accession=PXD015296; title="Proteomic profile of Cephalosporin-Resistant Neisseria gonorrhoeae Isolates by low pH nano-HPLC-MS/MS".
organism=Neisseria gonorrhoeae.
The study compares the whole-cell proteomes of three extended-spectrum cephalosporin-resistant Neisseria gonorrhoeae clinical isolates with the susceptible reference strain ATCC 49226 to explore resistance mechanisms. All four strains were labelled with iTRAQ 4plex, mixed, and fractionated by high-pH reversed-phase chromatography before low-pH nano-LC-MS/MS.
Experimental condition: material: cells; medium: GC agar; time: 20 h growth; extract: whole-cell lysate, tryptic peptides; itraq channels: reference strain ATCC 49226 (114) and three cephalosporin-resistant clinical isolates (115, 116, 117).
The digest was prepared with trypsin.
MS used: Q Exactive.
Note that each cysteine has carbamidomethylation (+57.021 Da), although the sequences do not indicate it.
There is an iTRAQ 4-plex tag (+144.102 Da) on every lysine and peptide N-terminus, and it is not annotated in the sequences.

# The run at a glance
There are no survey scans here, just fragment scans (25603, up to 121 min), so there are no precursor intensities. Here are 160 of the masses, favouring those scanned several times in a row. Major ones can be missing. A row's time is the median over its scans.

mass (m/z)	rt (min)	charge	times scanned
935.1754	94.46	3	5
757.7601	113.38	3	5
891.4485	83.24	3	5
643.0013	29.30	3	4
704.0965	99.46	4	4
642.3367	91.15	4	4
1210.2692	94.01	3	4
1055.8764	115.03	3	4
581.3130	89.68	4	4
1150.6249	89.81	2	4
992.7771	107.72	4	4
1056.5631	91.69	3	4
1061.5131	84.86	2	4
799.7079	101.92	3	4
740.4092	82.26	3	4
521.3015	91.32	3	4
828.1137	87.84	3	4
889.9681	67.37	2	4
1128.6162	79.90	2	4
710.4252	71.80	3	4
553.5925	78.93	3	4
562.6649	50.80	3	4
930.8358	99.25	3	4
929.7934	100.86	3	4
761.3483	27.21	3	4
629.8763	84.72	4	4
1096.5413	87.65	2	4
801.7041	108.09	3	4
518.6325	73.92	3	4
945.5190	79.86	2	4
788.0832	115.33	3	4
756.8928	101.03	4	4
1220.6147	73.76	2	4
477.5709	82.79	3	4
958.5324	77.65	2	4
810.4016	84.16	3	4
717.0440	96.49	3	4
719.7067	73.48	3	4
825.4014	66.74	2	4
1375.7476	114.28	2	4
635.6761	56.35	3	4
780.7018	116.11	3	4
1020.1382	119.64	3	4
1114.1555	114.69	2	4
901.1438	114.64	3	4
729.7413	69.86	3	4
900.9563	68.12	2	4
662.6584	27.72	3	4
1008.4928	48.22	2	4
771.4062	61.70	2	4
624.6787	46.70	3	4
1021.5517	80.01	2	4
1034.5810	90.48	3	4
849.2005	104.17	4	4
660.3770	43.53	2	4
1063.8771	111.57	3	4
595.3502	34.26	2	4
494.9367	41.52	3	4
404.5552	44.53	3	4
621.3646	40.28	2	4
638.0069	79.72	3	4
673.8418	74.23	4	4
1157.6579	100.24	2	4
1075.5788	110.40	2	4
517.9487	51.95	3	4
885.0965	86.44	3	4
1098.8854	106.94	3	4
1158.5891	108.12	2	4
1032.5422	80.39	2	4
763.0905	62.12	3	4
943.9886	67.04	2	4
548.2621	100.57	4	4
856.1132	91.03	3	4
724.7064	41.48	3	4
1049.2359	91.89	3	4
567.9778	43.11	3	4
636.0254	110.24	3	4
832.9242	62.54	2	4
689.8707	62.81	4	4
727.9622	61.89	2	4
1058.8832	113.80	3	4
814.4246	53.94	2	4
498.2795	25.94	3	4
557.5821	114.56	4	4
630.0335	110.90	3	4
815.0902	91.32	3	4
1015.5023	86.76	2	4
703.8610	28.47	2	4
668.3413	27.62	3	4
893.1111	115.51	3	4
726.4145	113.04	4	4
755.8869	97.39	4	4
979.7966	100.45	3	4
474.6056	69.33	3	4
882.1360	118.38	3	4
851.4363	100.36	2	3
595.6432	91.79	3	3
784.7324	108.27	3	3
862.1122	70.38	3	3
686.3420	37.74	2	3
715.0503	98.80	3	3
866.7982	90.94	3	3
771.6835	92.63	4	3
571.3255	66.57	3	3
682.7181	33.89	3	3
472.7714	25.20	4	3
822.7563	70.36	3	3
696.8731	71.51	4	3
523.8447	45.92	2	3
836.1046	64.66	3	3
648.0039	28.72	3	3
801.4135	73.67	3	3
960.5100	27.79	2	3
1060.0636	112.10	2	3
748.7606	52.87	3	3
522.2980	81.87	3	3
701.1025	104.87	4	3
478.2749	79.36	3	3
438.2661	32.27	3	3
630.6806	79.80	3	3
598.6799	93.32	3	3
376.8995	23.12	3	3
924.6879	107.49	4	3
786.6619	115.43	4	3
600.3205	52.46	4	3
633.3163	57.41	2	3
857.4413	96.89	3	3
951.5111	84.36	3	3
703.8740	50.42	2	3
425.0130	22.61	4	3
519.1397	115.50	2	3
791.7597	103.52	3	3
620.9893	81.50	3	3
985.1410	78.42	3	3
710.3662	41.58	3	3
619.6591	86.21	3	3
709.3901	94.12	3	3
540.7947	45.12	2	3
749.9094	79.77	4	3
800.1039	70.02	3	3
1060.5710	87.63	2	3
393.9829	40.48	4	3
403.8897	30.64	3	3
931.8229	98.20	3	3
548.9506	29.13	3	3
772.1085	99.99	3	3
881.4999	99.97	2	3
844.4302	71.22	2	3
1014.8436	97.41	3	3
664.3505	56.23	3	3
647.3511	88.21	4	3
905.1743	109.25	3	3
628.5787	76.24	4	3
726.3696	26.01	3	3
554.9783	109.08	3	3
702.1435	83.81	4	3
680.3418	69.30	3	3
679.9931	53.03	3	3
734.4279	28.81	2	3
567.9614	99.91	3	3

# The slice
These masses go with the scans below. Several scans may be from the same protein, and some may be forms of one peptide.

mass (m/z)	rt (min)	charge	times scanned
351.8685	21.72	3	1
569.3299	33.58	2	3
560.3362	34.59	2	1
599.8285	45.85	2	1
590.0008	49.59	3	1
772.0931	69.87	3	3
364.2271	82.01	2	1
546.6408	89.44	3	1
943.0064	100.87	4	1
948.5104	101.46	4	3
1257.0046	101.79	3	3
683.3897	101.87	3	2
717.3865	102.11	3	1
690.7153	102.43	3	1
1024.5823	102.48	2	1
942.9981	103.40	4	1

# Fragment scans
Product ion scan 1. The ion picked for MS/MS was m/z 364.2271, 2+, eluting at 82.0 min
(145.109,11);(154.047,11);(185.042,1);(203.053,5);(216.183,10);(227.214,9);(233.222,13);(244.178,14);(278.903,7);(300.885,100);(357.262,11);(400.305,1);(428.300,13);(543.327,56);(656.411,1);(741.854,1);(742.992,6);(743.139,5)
Peak labels: nothing assigned
What it could be: unassigned

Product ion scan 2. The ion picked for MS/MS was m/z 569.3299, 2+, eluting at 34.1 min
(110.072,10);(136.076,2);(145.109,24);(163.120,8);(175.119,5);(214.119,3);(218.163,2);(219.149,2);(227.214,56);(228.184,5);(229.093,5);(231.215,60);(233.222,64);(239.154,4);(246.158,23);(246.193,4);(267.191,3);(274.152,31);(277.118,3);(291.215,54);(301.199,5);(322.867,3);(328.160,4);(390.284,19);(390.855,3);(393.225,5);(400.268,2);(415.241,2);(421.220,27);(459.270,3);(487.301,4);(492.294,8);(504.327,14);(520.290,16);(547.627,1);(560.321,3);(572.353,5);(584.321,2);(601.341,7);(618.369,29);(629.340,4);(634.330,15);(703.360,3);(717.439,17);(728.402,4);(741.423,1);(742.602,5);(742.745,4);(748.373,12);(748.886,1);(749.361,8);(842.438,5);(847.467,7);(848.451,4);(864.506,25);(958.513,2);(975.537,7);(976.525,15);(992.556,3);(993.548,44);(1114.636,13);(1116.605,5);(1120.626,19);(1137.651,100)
Peak labels: [(291.215, "y1"), (390.284, "y2"), (504.327, "y3"), (618.369, "y4"), (717.439, "y5"), (864.506, "y6"), (274.152, "b1"), (421.220, "b2"), (520.290, "b3"), (634.330, "b4"), (748.373, "b5"), (487.301, "y3-NH3"), (601.341, "y4-NH3"), (246.158, "a1"), (393.225, "a2"), (492.294, "a3"), (560.321, "prec-H2O 2+"), (1137.651, "prec"), (328.160, "int VNN"), (145.109, "whole tag")]
What it could be:
1) EFVNNVK, very strong

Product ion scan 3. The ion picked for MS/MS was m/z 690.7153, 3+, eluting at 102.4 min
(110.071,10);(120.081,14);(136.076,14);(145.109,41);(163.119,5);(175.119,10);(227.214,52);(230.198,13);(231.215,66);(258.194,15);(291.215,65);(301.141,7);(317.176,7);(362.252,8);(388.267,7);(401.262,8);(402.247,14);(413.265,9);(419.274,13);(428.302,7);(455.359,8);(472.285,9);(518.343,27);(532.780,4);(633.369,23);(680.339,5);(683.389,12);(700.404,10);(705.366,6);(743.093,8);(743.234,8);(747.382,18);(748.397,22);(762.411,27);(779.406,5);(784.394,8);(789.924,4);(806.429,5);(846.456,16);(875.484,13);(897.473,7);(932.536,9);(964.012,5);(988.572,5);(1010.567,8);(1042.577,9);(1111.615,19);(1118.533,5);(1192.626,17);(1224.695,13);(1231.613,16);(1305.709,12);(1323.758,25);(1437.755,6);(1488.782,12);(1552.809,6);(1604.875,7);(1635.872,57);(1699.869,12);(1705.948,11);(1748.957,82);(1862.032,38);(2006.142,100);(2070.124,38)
Peak labels: [(291.215, "y1"), (419.274, "y2"), (518.343, "y3"), (633.369, "y4"), (784.394, "y5"), (897.473, "y6"), (1010.567, "y7"), (1111.615, "y8"), (1224.695, "y9"), (1323.758, "y10"), (748.397, "y12 2+"), (1699.869, "y14"), (258.194, "b1"), (428.302, "b3"), (747.382, "b6"), (846.456, "b7"), (1437.755, "b12"), (1552.809, "b13"), (401.262, "y2-H2O"), (402.247, "y2-NH3"), (1635.872, "y14-CH4SO"), (1748.957, "y15-CH4SO"), (683.389, "b6-CH4SO"), (1042.577, "b9-H2O"), (230.198, "a1"), (145.109, "whole tag")]
What it could be:
1) ILGM[Oxidation]GDVLTLIEDVQK with a sodium ion in place of a proton (+21.982 Da) (unlocalised), strong

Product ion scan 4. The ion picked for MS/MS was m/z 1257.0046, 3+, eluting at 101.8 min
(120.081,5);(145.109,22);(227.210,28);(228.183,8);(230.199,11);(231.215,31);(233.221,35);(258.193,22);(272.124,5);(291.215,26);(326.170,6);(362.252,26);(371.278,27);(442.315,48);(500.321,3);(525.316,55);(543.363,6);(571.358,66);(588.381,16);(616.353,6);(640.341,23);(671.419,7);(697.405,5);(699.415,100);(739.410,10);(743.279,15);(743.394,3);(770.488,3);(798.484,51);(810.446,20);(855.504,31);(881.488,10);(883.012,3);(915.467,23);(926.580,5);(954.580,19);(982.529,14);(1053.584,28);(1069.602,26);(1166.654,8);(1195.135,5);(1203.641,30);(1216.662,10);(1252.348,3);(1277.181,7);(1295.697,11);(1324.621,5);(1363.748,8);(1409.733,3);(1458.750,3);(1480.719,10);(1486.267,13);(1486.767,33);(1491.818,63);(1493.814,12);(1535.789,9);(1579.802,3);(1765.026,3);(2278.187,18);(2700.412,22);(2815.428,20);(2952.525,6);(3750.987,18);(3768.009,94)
Peak labels: [(291.215, "y1"), (362.252, "y2"), (525.316, "y3"), (640.341, "y4"), (739.410, "y5"), (810.446, "y6"), (881.488, "y7"), (982.529, "y8"), (1166.654, "y10"), (1295.697, "y11"), (1491.818, "y13"), (1203.641, "y20 2+"), (1277.181, "y21 2+"), (2700.412, "y22"), (2815.428, "y23"), (1486.267, "y25 2+"), (1535.789, "y26 2+"), (258.193, "b1"), (371.278, "b2"), (442.315, "b3"), (571.358, "b4"), (699.415, "b5"), (798.484, "b6"), (855.504, "b7"), (954.580, "b8"), (1069.602, "b9"), (1216.662, "b10"), (1363.748, "b11"), (2278.187, "b18"), (1195.135, "y20-NH3 2+"), (230.199, "a1"), (543.363, "a4"), (671.419, "a5"), (770.488, "a6"), (926.580, "a8"), (272.124, "int GVD"), (326.170, "int PVE"), (616.353, "int TNQK"), (120.081, "F immonium"), (145.109, "whole tag"), (1486.767, "y25 2+ 13C")]
What it could be:
1) LLAEQVGVDFFPSDTNQKPVEIATAAVDYAK, very strong

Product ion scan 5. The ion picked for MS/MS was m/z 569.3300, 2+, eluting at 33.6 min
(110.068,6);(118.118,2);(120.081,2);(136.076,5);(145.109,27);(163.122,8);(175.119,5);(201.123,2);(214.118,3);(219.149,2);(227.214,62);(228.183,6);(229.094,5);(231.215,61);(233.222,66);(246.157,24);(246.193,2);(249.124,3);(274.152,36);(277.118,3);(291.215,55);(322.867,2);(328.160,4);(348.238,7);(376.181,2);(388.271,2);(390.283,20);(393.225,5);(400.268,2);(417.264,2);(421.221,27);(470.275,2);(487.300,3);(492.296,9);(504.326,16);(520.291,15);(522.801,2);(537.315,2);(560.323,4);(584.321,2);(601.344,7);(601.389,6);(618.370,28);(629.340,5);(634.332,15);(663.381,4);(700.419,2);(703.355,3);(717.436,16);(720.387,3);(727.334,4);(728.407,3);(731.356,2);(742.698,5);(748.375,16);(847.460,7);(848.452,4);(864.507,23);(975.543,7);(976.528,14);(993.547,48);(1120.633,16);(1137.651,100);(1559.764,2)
Same precursor as scan 2. Shared peaks include that scan's b4, b5, y1, y2, y3, y4, y5 and y6.
Peak labels: [(291.215, "y1"), (390.283, "y2"), (504.326, "y3"), (618.370, "y4"), (717.436, "y5"), (864.507, "y6"), (274.152, "b1"), (421.221, "b2"), (520.291, "b3"), (634.332, "b4"), (748.375, "b5"), (487.300, "y3-NH3"), (601.344, "y4-NH3"), (700.419, "y5-NH3"), (246.157, "a1"), (393.225, "a2"), (492.296, "a3"), (560.323, "prec-H2O 2+"), (1137.651, "prec"), (328.160, "int VNN"), (120.081, "F immonium"), (145.109, "whole tag")]
What it could be:
1) EFVNNVK, very strong

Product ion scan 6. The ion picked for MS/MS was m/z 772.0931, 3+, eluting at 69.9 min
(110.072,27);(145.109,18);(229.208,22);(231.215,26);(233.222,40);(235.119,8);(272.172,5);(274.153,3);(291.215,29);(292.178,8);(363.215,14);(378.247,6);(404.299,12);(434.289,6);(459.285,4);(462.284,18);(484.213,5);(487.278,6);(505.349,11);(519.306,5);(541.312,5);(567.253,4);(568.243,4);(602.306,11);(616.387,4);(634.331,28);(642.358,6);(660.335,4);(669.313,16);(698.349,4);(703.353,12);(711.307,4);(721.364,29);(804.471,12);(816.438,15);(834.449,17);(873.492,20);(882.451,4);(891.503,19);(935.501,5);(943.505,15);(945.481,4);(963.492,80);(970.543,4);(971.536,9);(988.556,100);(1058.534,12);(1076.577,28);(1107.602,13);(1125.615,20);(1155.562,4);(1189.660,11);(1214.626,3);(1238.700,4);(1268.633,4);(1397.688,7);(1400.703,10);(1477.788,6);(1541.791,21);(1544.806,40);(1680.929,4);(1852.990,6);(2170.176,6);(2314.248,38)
Peak labels: [(291.215, "y1"), (404.299, "y2"), (505.349, "y3"), (804.471, "y6"), (891.503, "y7"), (988.556, "y8"), (1125.615, "y9"), (1238.700, "y10"), (1680.929, "y14"), (1852.990, "y16"), (292.178, "b1"), (363.215, "b2"), (462.284, "b3"), (519.306, "b4"), (634.331, "b5"), (721.364, "b6"), (834.449, "b7"), (963.492, "b8"), (1076.577, "b9"), (1189.660, "b10"), (873.492, "y7-H2O"), (970.543, "y8-H2O"), (971.536, "y8-NH3"), (1107.602, "y9-H2O"), (703.353, "b6-H2O"), (816.438, "b7-H2O"), (945.481, "b8-H2O"), (434.289, "a3"), (935.501, "a8"), (235.119, "int HP"), (484.213, "int PSGNQ"), (110.072, "H immonium"), (145.109, "whole tag")]
What it could be:
1) FAVGDSLEIIHPSGNQTIK, very strong

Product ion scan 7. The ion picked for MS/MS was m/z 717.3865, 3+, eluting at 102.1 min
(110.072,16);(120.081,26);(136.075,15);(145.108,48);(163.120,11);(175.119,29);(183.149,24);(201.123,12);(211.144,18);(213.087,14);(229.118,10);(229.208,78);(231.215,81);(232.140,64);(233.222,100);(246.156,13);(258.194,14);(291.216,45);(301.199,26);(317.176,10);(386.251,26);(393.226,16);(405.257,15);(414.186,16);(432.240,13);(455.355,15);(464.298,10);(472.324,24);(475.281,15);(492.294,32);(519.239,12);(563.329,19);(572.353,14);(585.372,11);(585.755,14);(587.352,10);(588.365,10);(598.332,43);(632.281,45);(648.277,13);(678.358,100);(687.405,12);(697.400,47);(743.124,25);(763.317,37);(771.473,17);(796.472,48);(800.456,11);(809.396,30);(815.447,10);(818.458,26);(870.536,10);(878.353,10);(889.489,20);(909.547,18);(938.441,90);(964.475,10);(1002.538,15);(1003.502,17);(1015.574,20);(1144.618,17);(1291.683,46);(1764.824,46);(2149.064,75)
Peak labels: [(687.405, "y5"), (818.458, "y6"), (889.489, "y7"), (246.156, "b1"), (393.226, "b2"), (492.294, "b3"), (563.329, "b4"), (678.358, "b5"), (809.396, "b6"), (938.441, "b7"), (800.456, "y6-H2O"), (464.298, "a3"), (475.281, "int AMK"), (588.365, "int IAMK"), (120.081, "F immonium"), (145.108, "whole tag")]
What it could be:
1) TFVADMEPLIAMKPDAL, very strong

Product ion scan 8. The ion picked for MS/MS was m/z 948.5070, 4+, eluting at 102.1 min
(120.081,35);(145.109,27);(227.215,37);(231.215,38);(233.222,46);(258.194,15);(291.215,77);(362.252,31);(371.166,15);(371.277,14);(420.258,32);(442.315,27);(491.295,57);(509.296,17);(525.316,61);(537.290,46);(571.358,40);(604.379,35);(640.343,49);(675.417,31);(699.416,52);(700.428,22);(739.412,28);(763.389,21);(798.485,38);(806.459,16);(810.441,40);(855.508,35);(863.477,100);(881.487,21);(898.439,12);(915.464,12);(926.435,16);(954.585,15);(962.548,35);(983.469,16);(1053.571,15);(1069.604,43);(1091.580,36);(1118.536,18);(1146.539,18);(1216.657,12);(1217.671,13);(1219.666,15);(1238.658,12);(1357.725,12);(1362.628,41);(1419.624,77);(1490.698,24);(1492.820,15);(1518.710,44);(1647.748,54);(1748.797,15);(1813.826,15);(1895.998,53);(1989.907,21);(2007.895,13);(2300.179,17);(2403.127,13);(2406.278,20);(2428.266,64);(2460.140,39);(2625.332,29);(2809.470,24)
Peak labels: nothing assigned
What it could be: no peptide assigned

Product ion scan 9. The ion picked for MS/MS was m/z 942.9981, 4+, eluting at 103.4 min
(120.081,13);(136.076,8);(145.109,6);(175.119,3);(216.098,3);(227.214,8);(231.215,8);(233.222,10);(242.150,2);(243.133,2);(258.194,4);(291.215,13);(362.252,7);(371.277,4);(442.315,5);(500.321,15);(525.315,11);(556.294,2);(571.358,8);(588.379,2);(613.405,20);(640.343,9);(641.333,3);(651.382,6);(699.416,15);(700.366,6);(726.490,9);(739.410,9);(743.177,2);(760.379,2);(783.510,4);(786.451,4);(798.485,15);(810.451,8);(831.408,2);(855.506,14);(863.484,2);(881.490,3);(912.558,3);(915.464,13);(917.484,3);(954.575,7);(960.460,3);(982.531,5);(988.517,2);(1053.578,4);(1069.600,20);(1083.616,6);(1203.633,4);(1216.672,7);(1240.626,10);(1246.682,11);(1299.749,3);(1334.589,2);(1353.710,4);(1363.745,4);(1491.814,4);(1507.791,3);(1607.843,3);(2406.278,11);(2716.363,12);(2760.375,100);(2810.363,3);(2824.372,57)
The same neutral mass as scan 4, in a different charge state, but 2 min later. Shared peaks include that scan's y3, y4, y5, y6, y7, y8, y13 and y20 2+.
Peak labels: [(291.215, "y1"), (362.252, "y2"), (525.315, "y3"), (640.343, "y4"), (739.410, "y5"), (810.451, "y6"), (881.490, "y7"), (982.531, "y8"), (1053.578, "y9"), (1491.814, "y13"), (2406.278, "y20"), (1203.633, "y20 2+"), (258.194, "b1"), (371.277, "b2"), (442.315, "b3"), (571.358, "b4"), (699.416, "b5"), (798.485, "b6"), (855.506, "b7"), (954.575, "b8"), (1069.600, "b9"), (1216.672, "b10"), (1363.745, "b11"), (242.150, "int AAV"), (120.081, "F immonium"), (136.076, "Y immonium"), (145.109, "whole tag")]
What it could be:
1) LLAEQVGVDFFPSDTNQKPVEIATAAVDYAK, strong

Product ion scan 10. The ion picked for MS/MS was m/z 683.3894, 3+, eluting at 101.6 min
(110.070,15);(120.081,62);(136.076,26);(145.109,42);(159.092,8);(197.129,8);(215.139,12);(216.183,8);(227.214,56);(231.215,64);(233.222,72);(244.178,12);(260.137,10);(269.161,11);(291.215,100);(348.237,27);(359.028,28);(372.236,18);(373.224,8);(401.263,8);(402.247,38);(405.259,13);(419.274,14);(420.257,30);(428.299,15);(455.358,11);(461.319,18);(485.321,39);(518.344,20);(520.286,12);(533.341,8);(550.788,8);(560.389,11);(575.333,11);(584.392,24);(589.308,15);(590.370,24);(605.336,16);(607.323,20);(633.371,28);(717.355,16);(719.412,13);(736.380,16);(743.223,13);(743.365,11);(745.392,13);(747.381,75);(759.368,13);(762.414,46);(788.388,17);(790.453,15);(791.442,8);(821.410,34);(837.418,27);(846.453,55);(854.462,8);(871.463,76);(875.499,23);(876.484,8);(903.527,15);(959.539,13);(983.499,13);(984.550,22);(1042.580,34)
Against scan 3, the neutral mass is about 21.98 Da lighter. Recurring here: scan 3's b3, b6, b7, y1, y2, y3 and y4. Moved by the same mass: scan 3's y5 to 762.414, y6 to 875.499.
Peak labels: [(291.215, "y1"), (419.274, "y2"), (518.344, "y3"), (633.371, "y4"), (762.414, "y5"), (875.499, "y6"), (428.299, "b3"), (575.333, "b4"), (747.381, "b6"), (846.453, "b7"), (959.539, "b8"), (401.263, "y2-H2O"), (402.247, "y2-NH3"), (745.392, "y5-NH3"), (1042.580, "b9-H2O"), (145.109, "whole tag")]
What it could be:
1) ILGM[Oxidation]GDVLTLIEDVQK, very strong
Another precursor seems to contribute: DIFSFTQFVSEAENK (3+), giving b2 373.224, y2 405.259, y4 605.336, b4 607.323, y6 821.410, b7 983.499

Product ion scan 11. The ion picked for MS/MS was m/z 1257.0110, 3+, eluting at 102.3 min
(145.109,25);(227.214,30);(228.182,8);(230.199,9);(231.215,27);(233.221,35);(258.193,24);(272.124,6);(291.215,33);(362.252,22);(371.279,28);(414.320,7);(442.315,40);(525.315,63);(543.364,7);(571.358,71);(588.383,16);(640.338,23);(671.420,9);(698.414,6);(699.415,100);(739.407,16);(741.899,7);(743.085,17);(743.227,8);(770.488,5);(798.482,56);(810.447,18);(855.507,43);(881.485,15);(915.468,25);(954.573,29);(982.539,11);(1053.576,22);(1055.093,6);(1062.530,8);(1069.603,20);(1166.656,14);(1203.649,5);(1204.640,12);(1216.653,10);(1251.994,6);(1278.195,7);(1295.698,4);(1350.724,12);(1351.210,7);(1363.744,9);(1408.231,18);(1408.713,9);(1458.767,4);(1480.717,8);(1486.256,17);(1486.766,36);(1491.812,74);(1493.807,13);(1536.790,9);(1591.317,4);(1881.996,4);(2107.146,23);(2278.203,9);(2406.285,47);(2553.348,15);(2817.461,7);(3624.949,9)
Same precursor as scan 4. Recurring here: scan 4's y6, y7, y8, y10, y11, y13, y20 2+ and y25 2+.
Peak labels: [(291.215, "y1"), (362.252, "y2"), (525.315, "y3"), (640.338, "y4"), (739.407, "y5"), (810.447, "y6"), (881.485, "y7"), (982.539, "y8"), (1053.576, "y9"), (1166.656, "y10"), (1295.698, "y11"), (1491.812, "y13"), (2107.146, "y17"), (2406.285, "y20"), (1203.649, "y20 2+"), (2553.348, "y21"), (1350.724, "y22 2+"), (1408.231, "y23 2+"), (1486.256, "y25 2+"), (258.193, "b1"), (371.279, "b2"), (442.315, "b3"), (571.358, "b4"), (699.415, "b5"), (798.482, "b6"), (855.507, "b7"), (954.573, "b8"), (1069.603, "b9"), (1216.653, "b10"), (1363.744, "b11"), (2278.203, "b18"), (1591.317, "y27-NH3 2+"), (230.199, "a1"), (414.320, "a3"), (543.364, "a4"), (671.420, "a5"), (770.488, "a6"), (272.124, "int GVD"), (145.109, "whole tag"), (1486.766, "y25 2+ 13C")]
What it could be:
1) LLAEQVGVDFFPSDTNQKPVEIATAAVDYAK, very strong

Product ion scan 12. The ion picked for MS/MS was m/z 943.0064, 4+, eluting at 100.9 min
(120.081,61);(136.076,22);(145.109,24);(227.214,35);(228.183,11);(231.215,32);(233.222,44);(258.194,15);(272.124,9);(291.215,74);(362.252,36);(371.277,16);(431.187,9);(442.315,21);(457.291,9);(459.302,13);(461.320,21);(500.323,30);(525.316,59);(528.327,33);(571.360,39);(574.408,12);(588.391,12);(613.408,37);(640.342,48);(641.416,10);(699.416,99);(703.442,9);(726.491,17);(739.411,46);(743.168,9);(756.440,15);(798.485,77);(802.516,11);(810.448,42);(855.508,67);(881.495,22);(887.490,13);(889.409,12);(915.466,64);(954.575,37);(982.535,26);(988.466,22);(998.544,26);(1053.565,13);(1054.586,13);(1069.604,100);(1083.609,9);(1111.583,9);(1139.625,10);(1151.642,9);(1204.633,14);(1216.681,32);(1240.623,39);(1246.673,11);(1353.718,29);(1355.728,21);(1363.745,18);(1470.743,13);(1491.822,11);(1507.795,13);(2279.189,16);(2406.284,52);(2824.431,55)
Same neutral mass as scan 4, in a different charge state. The peaks in common include scan 4's y1, y2, y3, y4, y5, y6, y8 and y13.
Peak labels: [(291.215, "y1"), (362.252, "y2"), (525.316, "y3"), (640.342, "y4"), (739.411, "y5"), (810.448, "y6"), (982.535, "y8"), (1053.565, "y9"), (1491.822, "y13"), (2406.284, "y20"), (258.194, "b1"), (371.277, "b2"), (442.315, "b3"), (571.360, "b4"), (699.416, "b5"), (798.485, "b6"), (855.508, "b7"), (954.575, "b8"), (1069.604, "b9"), (1216.681, "b10"), (1363.745, "b11"), (272.124, "int GVD"), (120.081, "F immonium"), (136.076, "Y immonium"), (145.109, "whole tag")]
What it could be:
1) LLAEQVGVDFFPSDTNQKPVEIATAAVDYAK, very strong
Another precursor seems to contribute: VVNAIDNQPNNFGFAYDVELGIK (3+), giving b3 457.291, y3 461.320, b4 528.327, y4 574.408, b6 756.440, y6 802.516, b8 998.544, y9 1151.642, y11 1355.728, b12 1470.743

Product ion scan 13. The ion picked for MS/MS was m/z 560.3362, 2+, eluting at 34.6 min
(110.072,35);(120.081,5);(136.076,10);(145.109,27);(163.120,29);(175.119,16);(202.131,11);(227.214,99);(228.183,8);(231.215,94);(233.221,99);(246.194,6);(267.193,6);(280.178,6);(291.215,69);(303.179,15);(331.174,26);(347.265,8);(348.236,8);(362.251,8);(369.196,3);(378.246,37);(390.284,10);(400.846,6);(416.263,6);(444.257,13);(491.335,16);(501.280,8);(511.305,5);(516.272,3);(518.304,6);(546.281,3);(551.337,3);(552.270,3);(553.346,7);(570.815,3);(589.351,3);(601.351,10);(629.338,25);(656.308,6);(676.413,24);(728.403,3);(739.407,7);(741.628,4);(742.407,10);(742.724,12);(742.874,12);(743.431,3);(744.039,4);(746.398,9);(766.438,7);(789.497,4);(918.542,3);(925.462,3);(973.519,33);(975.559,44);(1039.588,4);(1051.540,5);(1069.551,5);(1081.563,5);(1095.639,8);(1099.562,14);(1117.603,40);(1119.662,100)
Peak labels: [(291.215, "y1"), (378.246, "y2"), (491.335, "y3"), (676.413, "y5"), (789.497, "y6"), (918.542, "y7"), (202.131, "b1"), (331.174, "b2"), (444.257, "b3"), (501.280, "b4"), (629.338, "b5"), (303.179, "a2"), (416.263, "a3"), (551.337, "prec-H2O 2+"), (1119.662, "prec"), (145.109, "whole tag")]
What it could be:
1) GELGQISK, very strong

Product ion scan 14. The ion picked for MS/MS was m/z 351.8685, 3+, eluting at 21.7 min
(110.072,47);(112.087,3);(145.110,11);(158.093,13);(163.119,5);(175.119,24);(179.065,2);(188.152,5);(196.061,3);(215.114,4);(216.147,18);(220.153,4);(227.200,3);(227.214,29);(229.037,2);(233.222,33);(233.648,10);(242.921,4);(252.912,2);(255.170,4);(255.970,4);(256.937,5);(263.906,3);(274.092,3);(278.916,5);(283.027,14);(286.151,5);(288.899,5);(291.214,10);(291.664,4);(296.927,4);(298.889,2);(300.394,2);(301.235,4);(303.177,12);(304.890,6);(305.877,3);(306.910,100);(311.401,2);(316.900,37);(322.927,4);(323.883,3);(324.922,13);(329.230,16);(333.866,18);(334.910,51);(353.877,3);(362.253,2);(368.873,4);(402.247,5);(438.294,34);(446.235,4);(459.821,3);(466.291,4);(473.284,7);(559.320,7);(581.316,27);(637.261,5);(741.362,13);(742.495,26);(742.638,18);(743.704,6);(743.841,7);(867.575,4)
Peak labels: [(175.119, "y1"), (303.177, "y3"), (402.247, "y4"), (473.284, "y5"), (216.147, "b1"), (329.230, "b2"), (466.291, "b3"), (233.648, "b3 2+"), (581.316, "b4"), (158.093, "y1-NH3"), (215.114, "y2-NH3"), (286.151, "y3-NH3"), (188.152, "a1"), (301.235, "a2"), (438.294, "a3"), (110.072, "H immonium"), (112.087, "R-NH3 immonium"), (145.110, "whole tag")]
What it could be:
1) AIHDAVAGR, very strong

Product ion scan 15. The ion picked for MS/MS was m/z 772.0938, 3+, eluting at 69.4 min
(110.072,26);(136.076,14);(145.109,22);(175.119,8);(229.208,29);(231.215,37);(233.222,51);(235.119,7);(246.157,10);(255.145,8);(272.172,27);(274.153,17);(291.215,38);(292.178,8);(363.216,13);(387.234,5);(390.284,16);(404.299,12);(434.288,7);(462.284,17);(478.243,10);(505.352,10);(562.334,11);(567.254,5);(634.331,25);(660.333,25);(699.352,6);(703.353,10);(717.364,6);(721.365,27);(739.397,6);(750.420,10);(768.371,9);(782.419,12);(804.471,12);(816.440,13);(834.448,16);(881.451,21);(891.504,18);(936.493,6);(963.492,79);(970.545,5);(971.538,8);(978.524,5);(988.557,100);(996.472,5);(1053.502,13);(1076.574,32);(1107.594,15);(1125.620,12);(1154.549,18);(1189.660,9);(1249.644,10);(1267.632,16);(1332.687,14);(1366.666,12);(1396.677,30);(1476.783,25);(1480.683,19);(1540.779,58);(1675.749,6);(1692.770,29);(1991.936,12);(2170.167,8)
The same precursor as scan 6. The peaks in common include that scan's b10, y1, y2, y3, y6, y7, y8 and y9.
Peak labels: [(291.215, "y1"), (404.299, "y2"), (505.352, "y3"), (804.471, "y6"), (891.504, "y7"), (988.557, "y8"), (1125.620, "y9"), (292.178, "b1"), (363.216, "b2"), (462.284, "b3"), (634.331, "b5"), (721.365, "b6"), (834.448, "b7"), (963.492, "b8"), (1076.574, "b9"), (1189.660, "b10"), (970.545, "y8-H2O"), (971.538, "y8-NH3"), (1107.594, "y9-H2O"), (703.353, "b6-H2O"), (816.440, "b7-H2O"), (434.288, "a3"), (235.119, "int HP"), (110.072, "H immonium"), (145.109, "whole tag")]
What it could be:
1) FAVGDSLEIIHPSGNQTIK, very strong
Another precursor seems to contribute: ELTGDIYFGEPR (2+), giving y1 175.119, y2 272.172, b2 387.234, b5 660.333, y6 768.371, y7 881.451, y9 1053.502, y10 1154.549, y11 1267.632, b11 1366.666

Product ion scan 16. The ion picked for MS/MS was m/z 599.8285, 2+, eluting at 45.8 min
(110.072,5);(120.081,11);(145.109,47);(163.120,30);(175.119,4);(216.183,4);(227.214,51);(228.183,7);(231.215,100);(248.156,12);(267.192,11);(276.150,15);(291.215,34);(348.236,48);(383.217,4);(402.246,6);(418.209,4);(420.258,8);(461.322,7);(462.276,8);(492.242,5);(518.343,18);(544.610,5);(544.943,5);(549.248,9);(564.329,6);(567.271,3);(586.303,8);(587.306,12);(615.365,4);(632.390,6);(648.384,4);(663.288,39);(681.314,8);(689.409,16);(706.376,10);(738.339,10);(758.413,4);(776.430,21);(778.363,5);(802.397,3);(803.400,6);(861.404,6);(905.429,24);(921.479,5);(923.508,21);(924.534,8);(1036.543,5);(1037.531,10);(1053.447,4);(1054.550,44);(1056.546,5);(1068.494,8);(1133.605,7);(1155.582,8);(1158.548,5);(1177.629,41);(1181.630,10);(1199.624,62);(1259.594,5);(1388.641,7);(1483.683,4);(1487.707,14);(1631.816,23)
Peak labels: [(291.215, "y1"), (348.236, "y2"), (461.322, "y3"), (518.343, "y4"), (632.390, "y5"), (689.409, "y6"), (776.430, "y7"), (923.508, "y8"), (276.150, "b1"), (567.271, "b4"), (681.314, "b5"), (738.339, "b6"), (615.365, "y5-NH3"), (492.242, "b3-H2O"), (248.156, "a1"), (120.081, "F immonium"), (145.109, "whole tag")]
What it could be:
1) MFSGNGLGK, very strong

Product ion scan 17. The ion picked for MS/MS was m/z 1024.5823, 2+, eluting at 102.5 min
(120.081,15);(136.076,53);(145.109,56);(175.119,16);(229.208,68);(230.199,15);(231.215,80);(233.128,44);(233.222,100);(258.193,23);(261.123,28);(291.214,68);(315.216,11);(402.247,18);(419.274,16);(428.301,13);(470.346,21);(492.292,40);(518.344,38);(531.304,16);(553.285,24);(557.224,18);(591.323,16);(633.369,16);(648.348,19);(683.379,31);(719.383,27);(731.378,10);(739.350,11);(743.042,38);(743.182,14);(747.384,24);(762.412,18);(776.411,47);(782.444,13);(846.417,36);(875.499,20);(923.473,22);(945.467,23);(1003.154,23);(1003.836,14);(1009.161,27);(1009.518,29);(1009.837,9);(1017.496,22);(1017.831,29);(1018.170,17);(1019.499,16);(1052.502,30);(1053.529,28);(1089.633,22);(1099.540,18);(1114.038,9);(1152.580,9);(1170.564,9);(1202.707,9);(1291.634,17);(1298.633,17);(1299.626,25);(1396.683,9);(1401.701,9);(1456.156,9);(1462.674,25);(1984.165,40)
The same neutral mass as scan 10, at another charge. Recurring here: that scan's b3, b6, y1, y2, y3, y4, y5 and y6.
Peak labels: [(291.214, "y1"), (419.274, "y2"), (518.344, "y3"), (633.369, "y4"), (762.412, "y5"), (875.499, "y6"), (1089.633, "y8"), (1202.707, "y9"), (258.193, "b1"), (428.301, "b3"), (747.384, "b6"), (402.247, "y2-NH3"), (230.199, "a1"), (145.109, "whole tag")]
What it could be:
1) ILGM[Oxidation]GDVLTLIEDVQK, very strong

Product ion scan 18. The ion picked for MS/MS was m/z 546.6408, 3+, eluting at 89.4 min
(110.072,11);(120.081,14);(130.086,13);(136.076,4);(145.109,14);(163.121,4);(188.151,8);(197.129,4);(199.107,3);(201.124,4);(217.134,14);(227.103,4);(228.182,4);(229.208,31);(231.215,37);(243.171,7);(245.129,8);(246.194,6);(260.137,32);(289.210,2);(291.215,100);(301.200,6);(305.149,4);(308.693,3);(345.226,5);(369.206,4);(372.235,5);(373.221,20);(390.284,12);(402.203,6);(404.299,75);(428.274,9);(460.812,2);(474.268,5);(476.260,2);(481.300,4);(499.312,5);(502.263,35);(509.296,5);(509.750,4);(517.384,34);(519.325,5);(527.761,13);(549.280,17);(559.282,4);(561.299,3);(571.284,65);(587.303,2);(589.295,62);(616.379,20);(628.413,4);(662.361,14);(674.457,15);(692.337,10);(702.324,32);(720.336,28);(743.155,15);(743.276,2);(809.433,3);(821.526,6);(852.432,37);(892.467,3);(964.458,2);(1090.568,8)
Peak labels: [(291.215, "y1"), (404.299, "y2"), (260.137, "b1"), (373.221, "b2"), (474.268, "b3"), (561.299, "b4"), (345.226, "a2"), (136.076, "Y immonium"), (145.109, "whole tag")]
What it could be:
1) DITSQEGYPVLK, very weak

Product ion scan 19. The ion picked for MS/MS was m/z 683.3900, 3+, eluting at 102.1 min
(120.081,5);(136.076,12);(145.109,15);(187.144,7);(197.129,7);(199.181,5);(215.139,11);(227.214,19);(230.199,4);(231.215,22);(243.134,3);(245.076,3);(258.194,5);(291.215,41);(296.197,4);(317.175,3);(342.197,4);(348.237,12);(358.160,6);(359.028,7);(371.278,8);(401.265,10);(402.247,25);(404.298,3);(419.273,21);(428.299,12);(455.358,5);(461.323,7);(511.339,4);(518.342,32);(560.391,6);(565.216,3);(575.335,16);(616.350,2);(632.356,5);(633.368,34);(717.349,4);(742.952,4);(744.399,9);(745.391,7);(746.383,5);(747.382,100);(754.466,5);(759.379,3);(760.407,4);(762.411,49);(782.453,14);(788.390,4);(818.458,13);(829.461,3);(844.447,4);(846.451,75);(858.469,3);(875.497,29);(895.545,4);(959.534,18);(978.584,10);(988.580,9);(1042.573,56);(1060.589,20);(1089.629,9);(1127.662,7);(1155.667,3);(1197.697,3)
Same precursor as scan 10. Shared peaks include that scan's b7, b8, y1, y2, y3, y4, y5 and y6.
Peak labels: [(291.215, "y1"), (419.273, "y2"), (518.342, "y3"), (633.368, "y4"), (762.411, "y5"), (875.497, "y6"), (988.580, "y7"), (1089.629, "y8"), (258.194, "b1"), (371.278, "b2"), (428.299, "b3"), (575.335, "b4"), (632.356, "b5"), (747.382, "b6"), (846.451, "b7"), (959.534, "b8"), (1060.589, "b9"), (401.265, "y2-H2O"), (402.247, "y2-NH3"), (744.399, "y5-H2O"), (745.391, "y5-NH3"), (858.469, "y6-NH3"), (511.339, "b4-CH4SO"), (782.453, "b7-CH4SO"), (1042.573, "b9-H2O"), (1155.667, "b10-H2O"), (230.199, "a1"), (818.458, "a7"), (187.144, "int LT-CO"), (197.129, "int LT-H2O"), (215.139, "int LT"), (243.134, "int IE"), (245.076, "int ED"), (358.160, "int IED"), (145.109, "whole tag")]
What it could be:
1) ILGM[Oxidation]GDVLTLIEDVQK, very strong

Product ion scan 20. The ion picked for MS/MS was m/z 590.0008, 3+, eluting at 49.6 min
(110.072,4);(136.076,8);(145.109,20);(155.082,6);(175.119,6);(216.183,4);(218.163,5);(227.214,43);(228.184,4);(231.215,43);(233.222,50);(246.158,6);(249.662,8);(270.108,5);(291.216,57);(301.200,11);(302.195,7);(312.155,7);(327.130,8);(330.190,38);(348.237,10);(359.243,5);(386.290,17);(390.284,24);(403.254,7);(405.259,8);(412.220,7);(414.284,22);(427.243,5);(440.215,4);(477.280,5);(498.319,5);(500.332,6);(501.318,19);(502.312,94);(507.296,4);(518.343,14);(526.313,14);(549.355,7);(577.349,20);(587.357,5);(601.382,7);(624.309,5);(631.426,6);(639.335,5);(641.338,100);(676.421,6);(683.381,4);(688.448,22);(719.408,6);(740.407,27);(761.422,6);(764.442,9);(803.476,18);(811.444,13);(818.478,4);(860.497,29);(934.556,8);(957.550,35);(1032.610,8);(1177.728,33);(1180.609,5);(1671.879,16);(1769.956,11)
Peak labels: [(291.216, "y1"), (390.284, "y2"), (518.343, "y3"), (631.426, "y4"), (688.448, "y5"), (803.476, "y6"), (860.497, "y7"), (957.550, "y8"), (330.190, "b2"), (427.243, "b3"), (526.313, "b4"), (641.338, "b5"), (740.407, "b6"), (811.444, "b7"), (500.332, "y3-H2O"), (501.318, "y3-NH3"), (624.309, "b5-NH3"), (302.195, "a2"), (498.319, "a4"), (155.082, "int PG"), (270.108, "int PGN[Deamidated]"), (312.155, "int PVD"), (327.130, "int PGN[Deamidated]G"), (440.215, "int QPVD"), (145.109, "whole tag")]
What it could be:
1) GQPVDVAPGN[Deamidated]GIQVK, very strong

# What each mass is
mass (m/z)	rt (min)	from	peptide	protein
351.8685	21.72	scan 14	AIHDAVAGR	yhbU
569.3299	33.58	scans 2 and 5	EFVNNVK	ffh
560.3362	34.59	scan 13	GELGQISK	ffh
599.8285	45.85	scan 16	MFSGNGLGK	ffh
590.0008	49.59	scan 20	GQPVDVAPGN[Deamidated]GIQVK	yhbU
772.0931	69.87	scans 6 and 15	FAVGDSLEIIHPSGNQTIK	yhbU
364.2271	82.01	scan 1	not assigned	-
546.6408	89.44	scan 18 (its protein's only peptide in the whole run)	DITSQEGYPVLK (only a guess)	ngoFVIIR, if the peptide is right (rests on one peptide)
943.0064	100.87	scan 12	LLAEQVGVDFFPSDTNQKPVEIATAAVDYAK	ffh
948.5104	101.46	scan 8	not assigned	-
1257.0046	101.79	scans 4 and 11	LLAEQVGVDFFPSDTNQKPVEIATAAVDYAK	ffh
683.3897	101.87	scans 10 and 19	ILGM[Oxidation]GDVLTLIEDVQK	ffh
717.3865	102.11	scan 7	TFVADMEPLIAMKPDAL	yhbU
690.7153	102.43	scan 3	ILGM[Oxidation]GDVLTLIEDVQK with a sodium ion in place of a proton (+21.982 Da) (unlocalised)	ffh
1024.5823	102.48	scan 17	ILGM[Oxidation]GDVLTLIEDVQK	ffh
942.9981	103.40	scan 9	LLAEQVGVDFFPSDTNQKPVEIATAAVDYAK	ffh

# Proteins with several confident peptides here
- Scans 2, 3, 4, 5, 9, 10, 11, 12, 13, 16, 17 and 19: 5 peptides of Signal recognition particle protein (ffh, A0AB74E811). These scans cover residues 50-56, 150-180, 294-309, 356-363 and 430-438 of its 456 residues.
- Scans 6, 7, 14, 15 and 20: 4 peptides of Peptidase (yhbU, A0A1D3IFM2). These scans cover residues 78-94, 318-326, 393-411 and 419-433 of its 451 residues.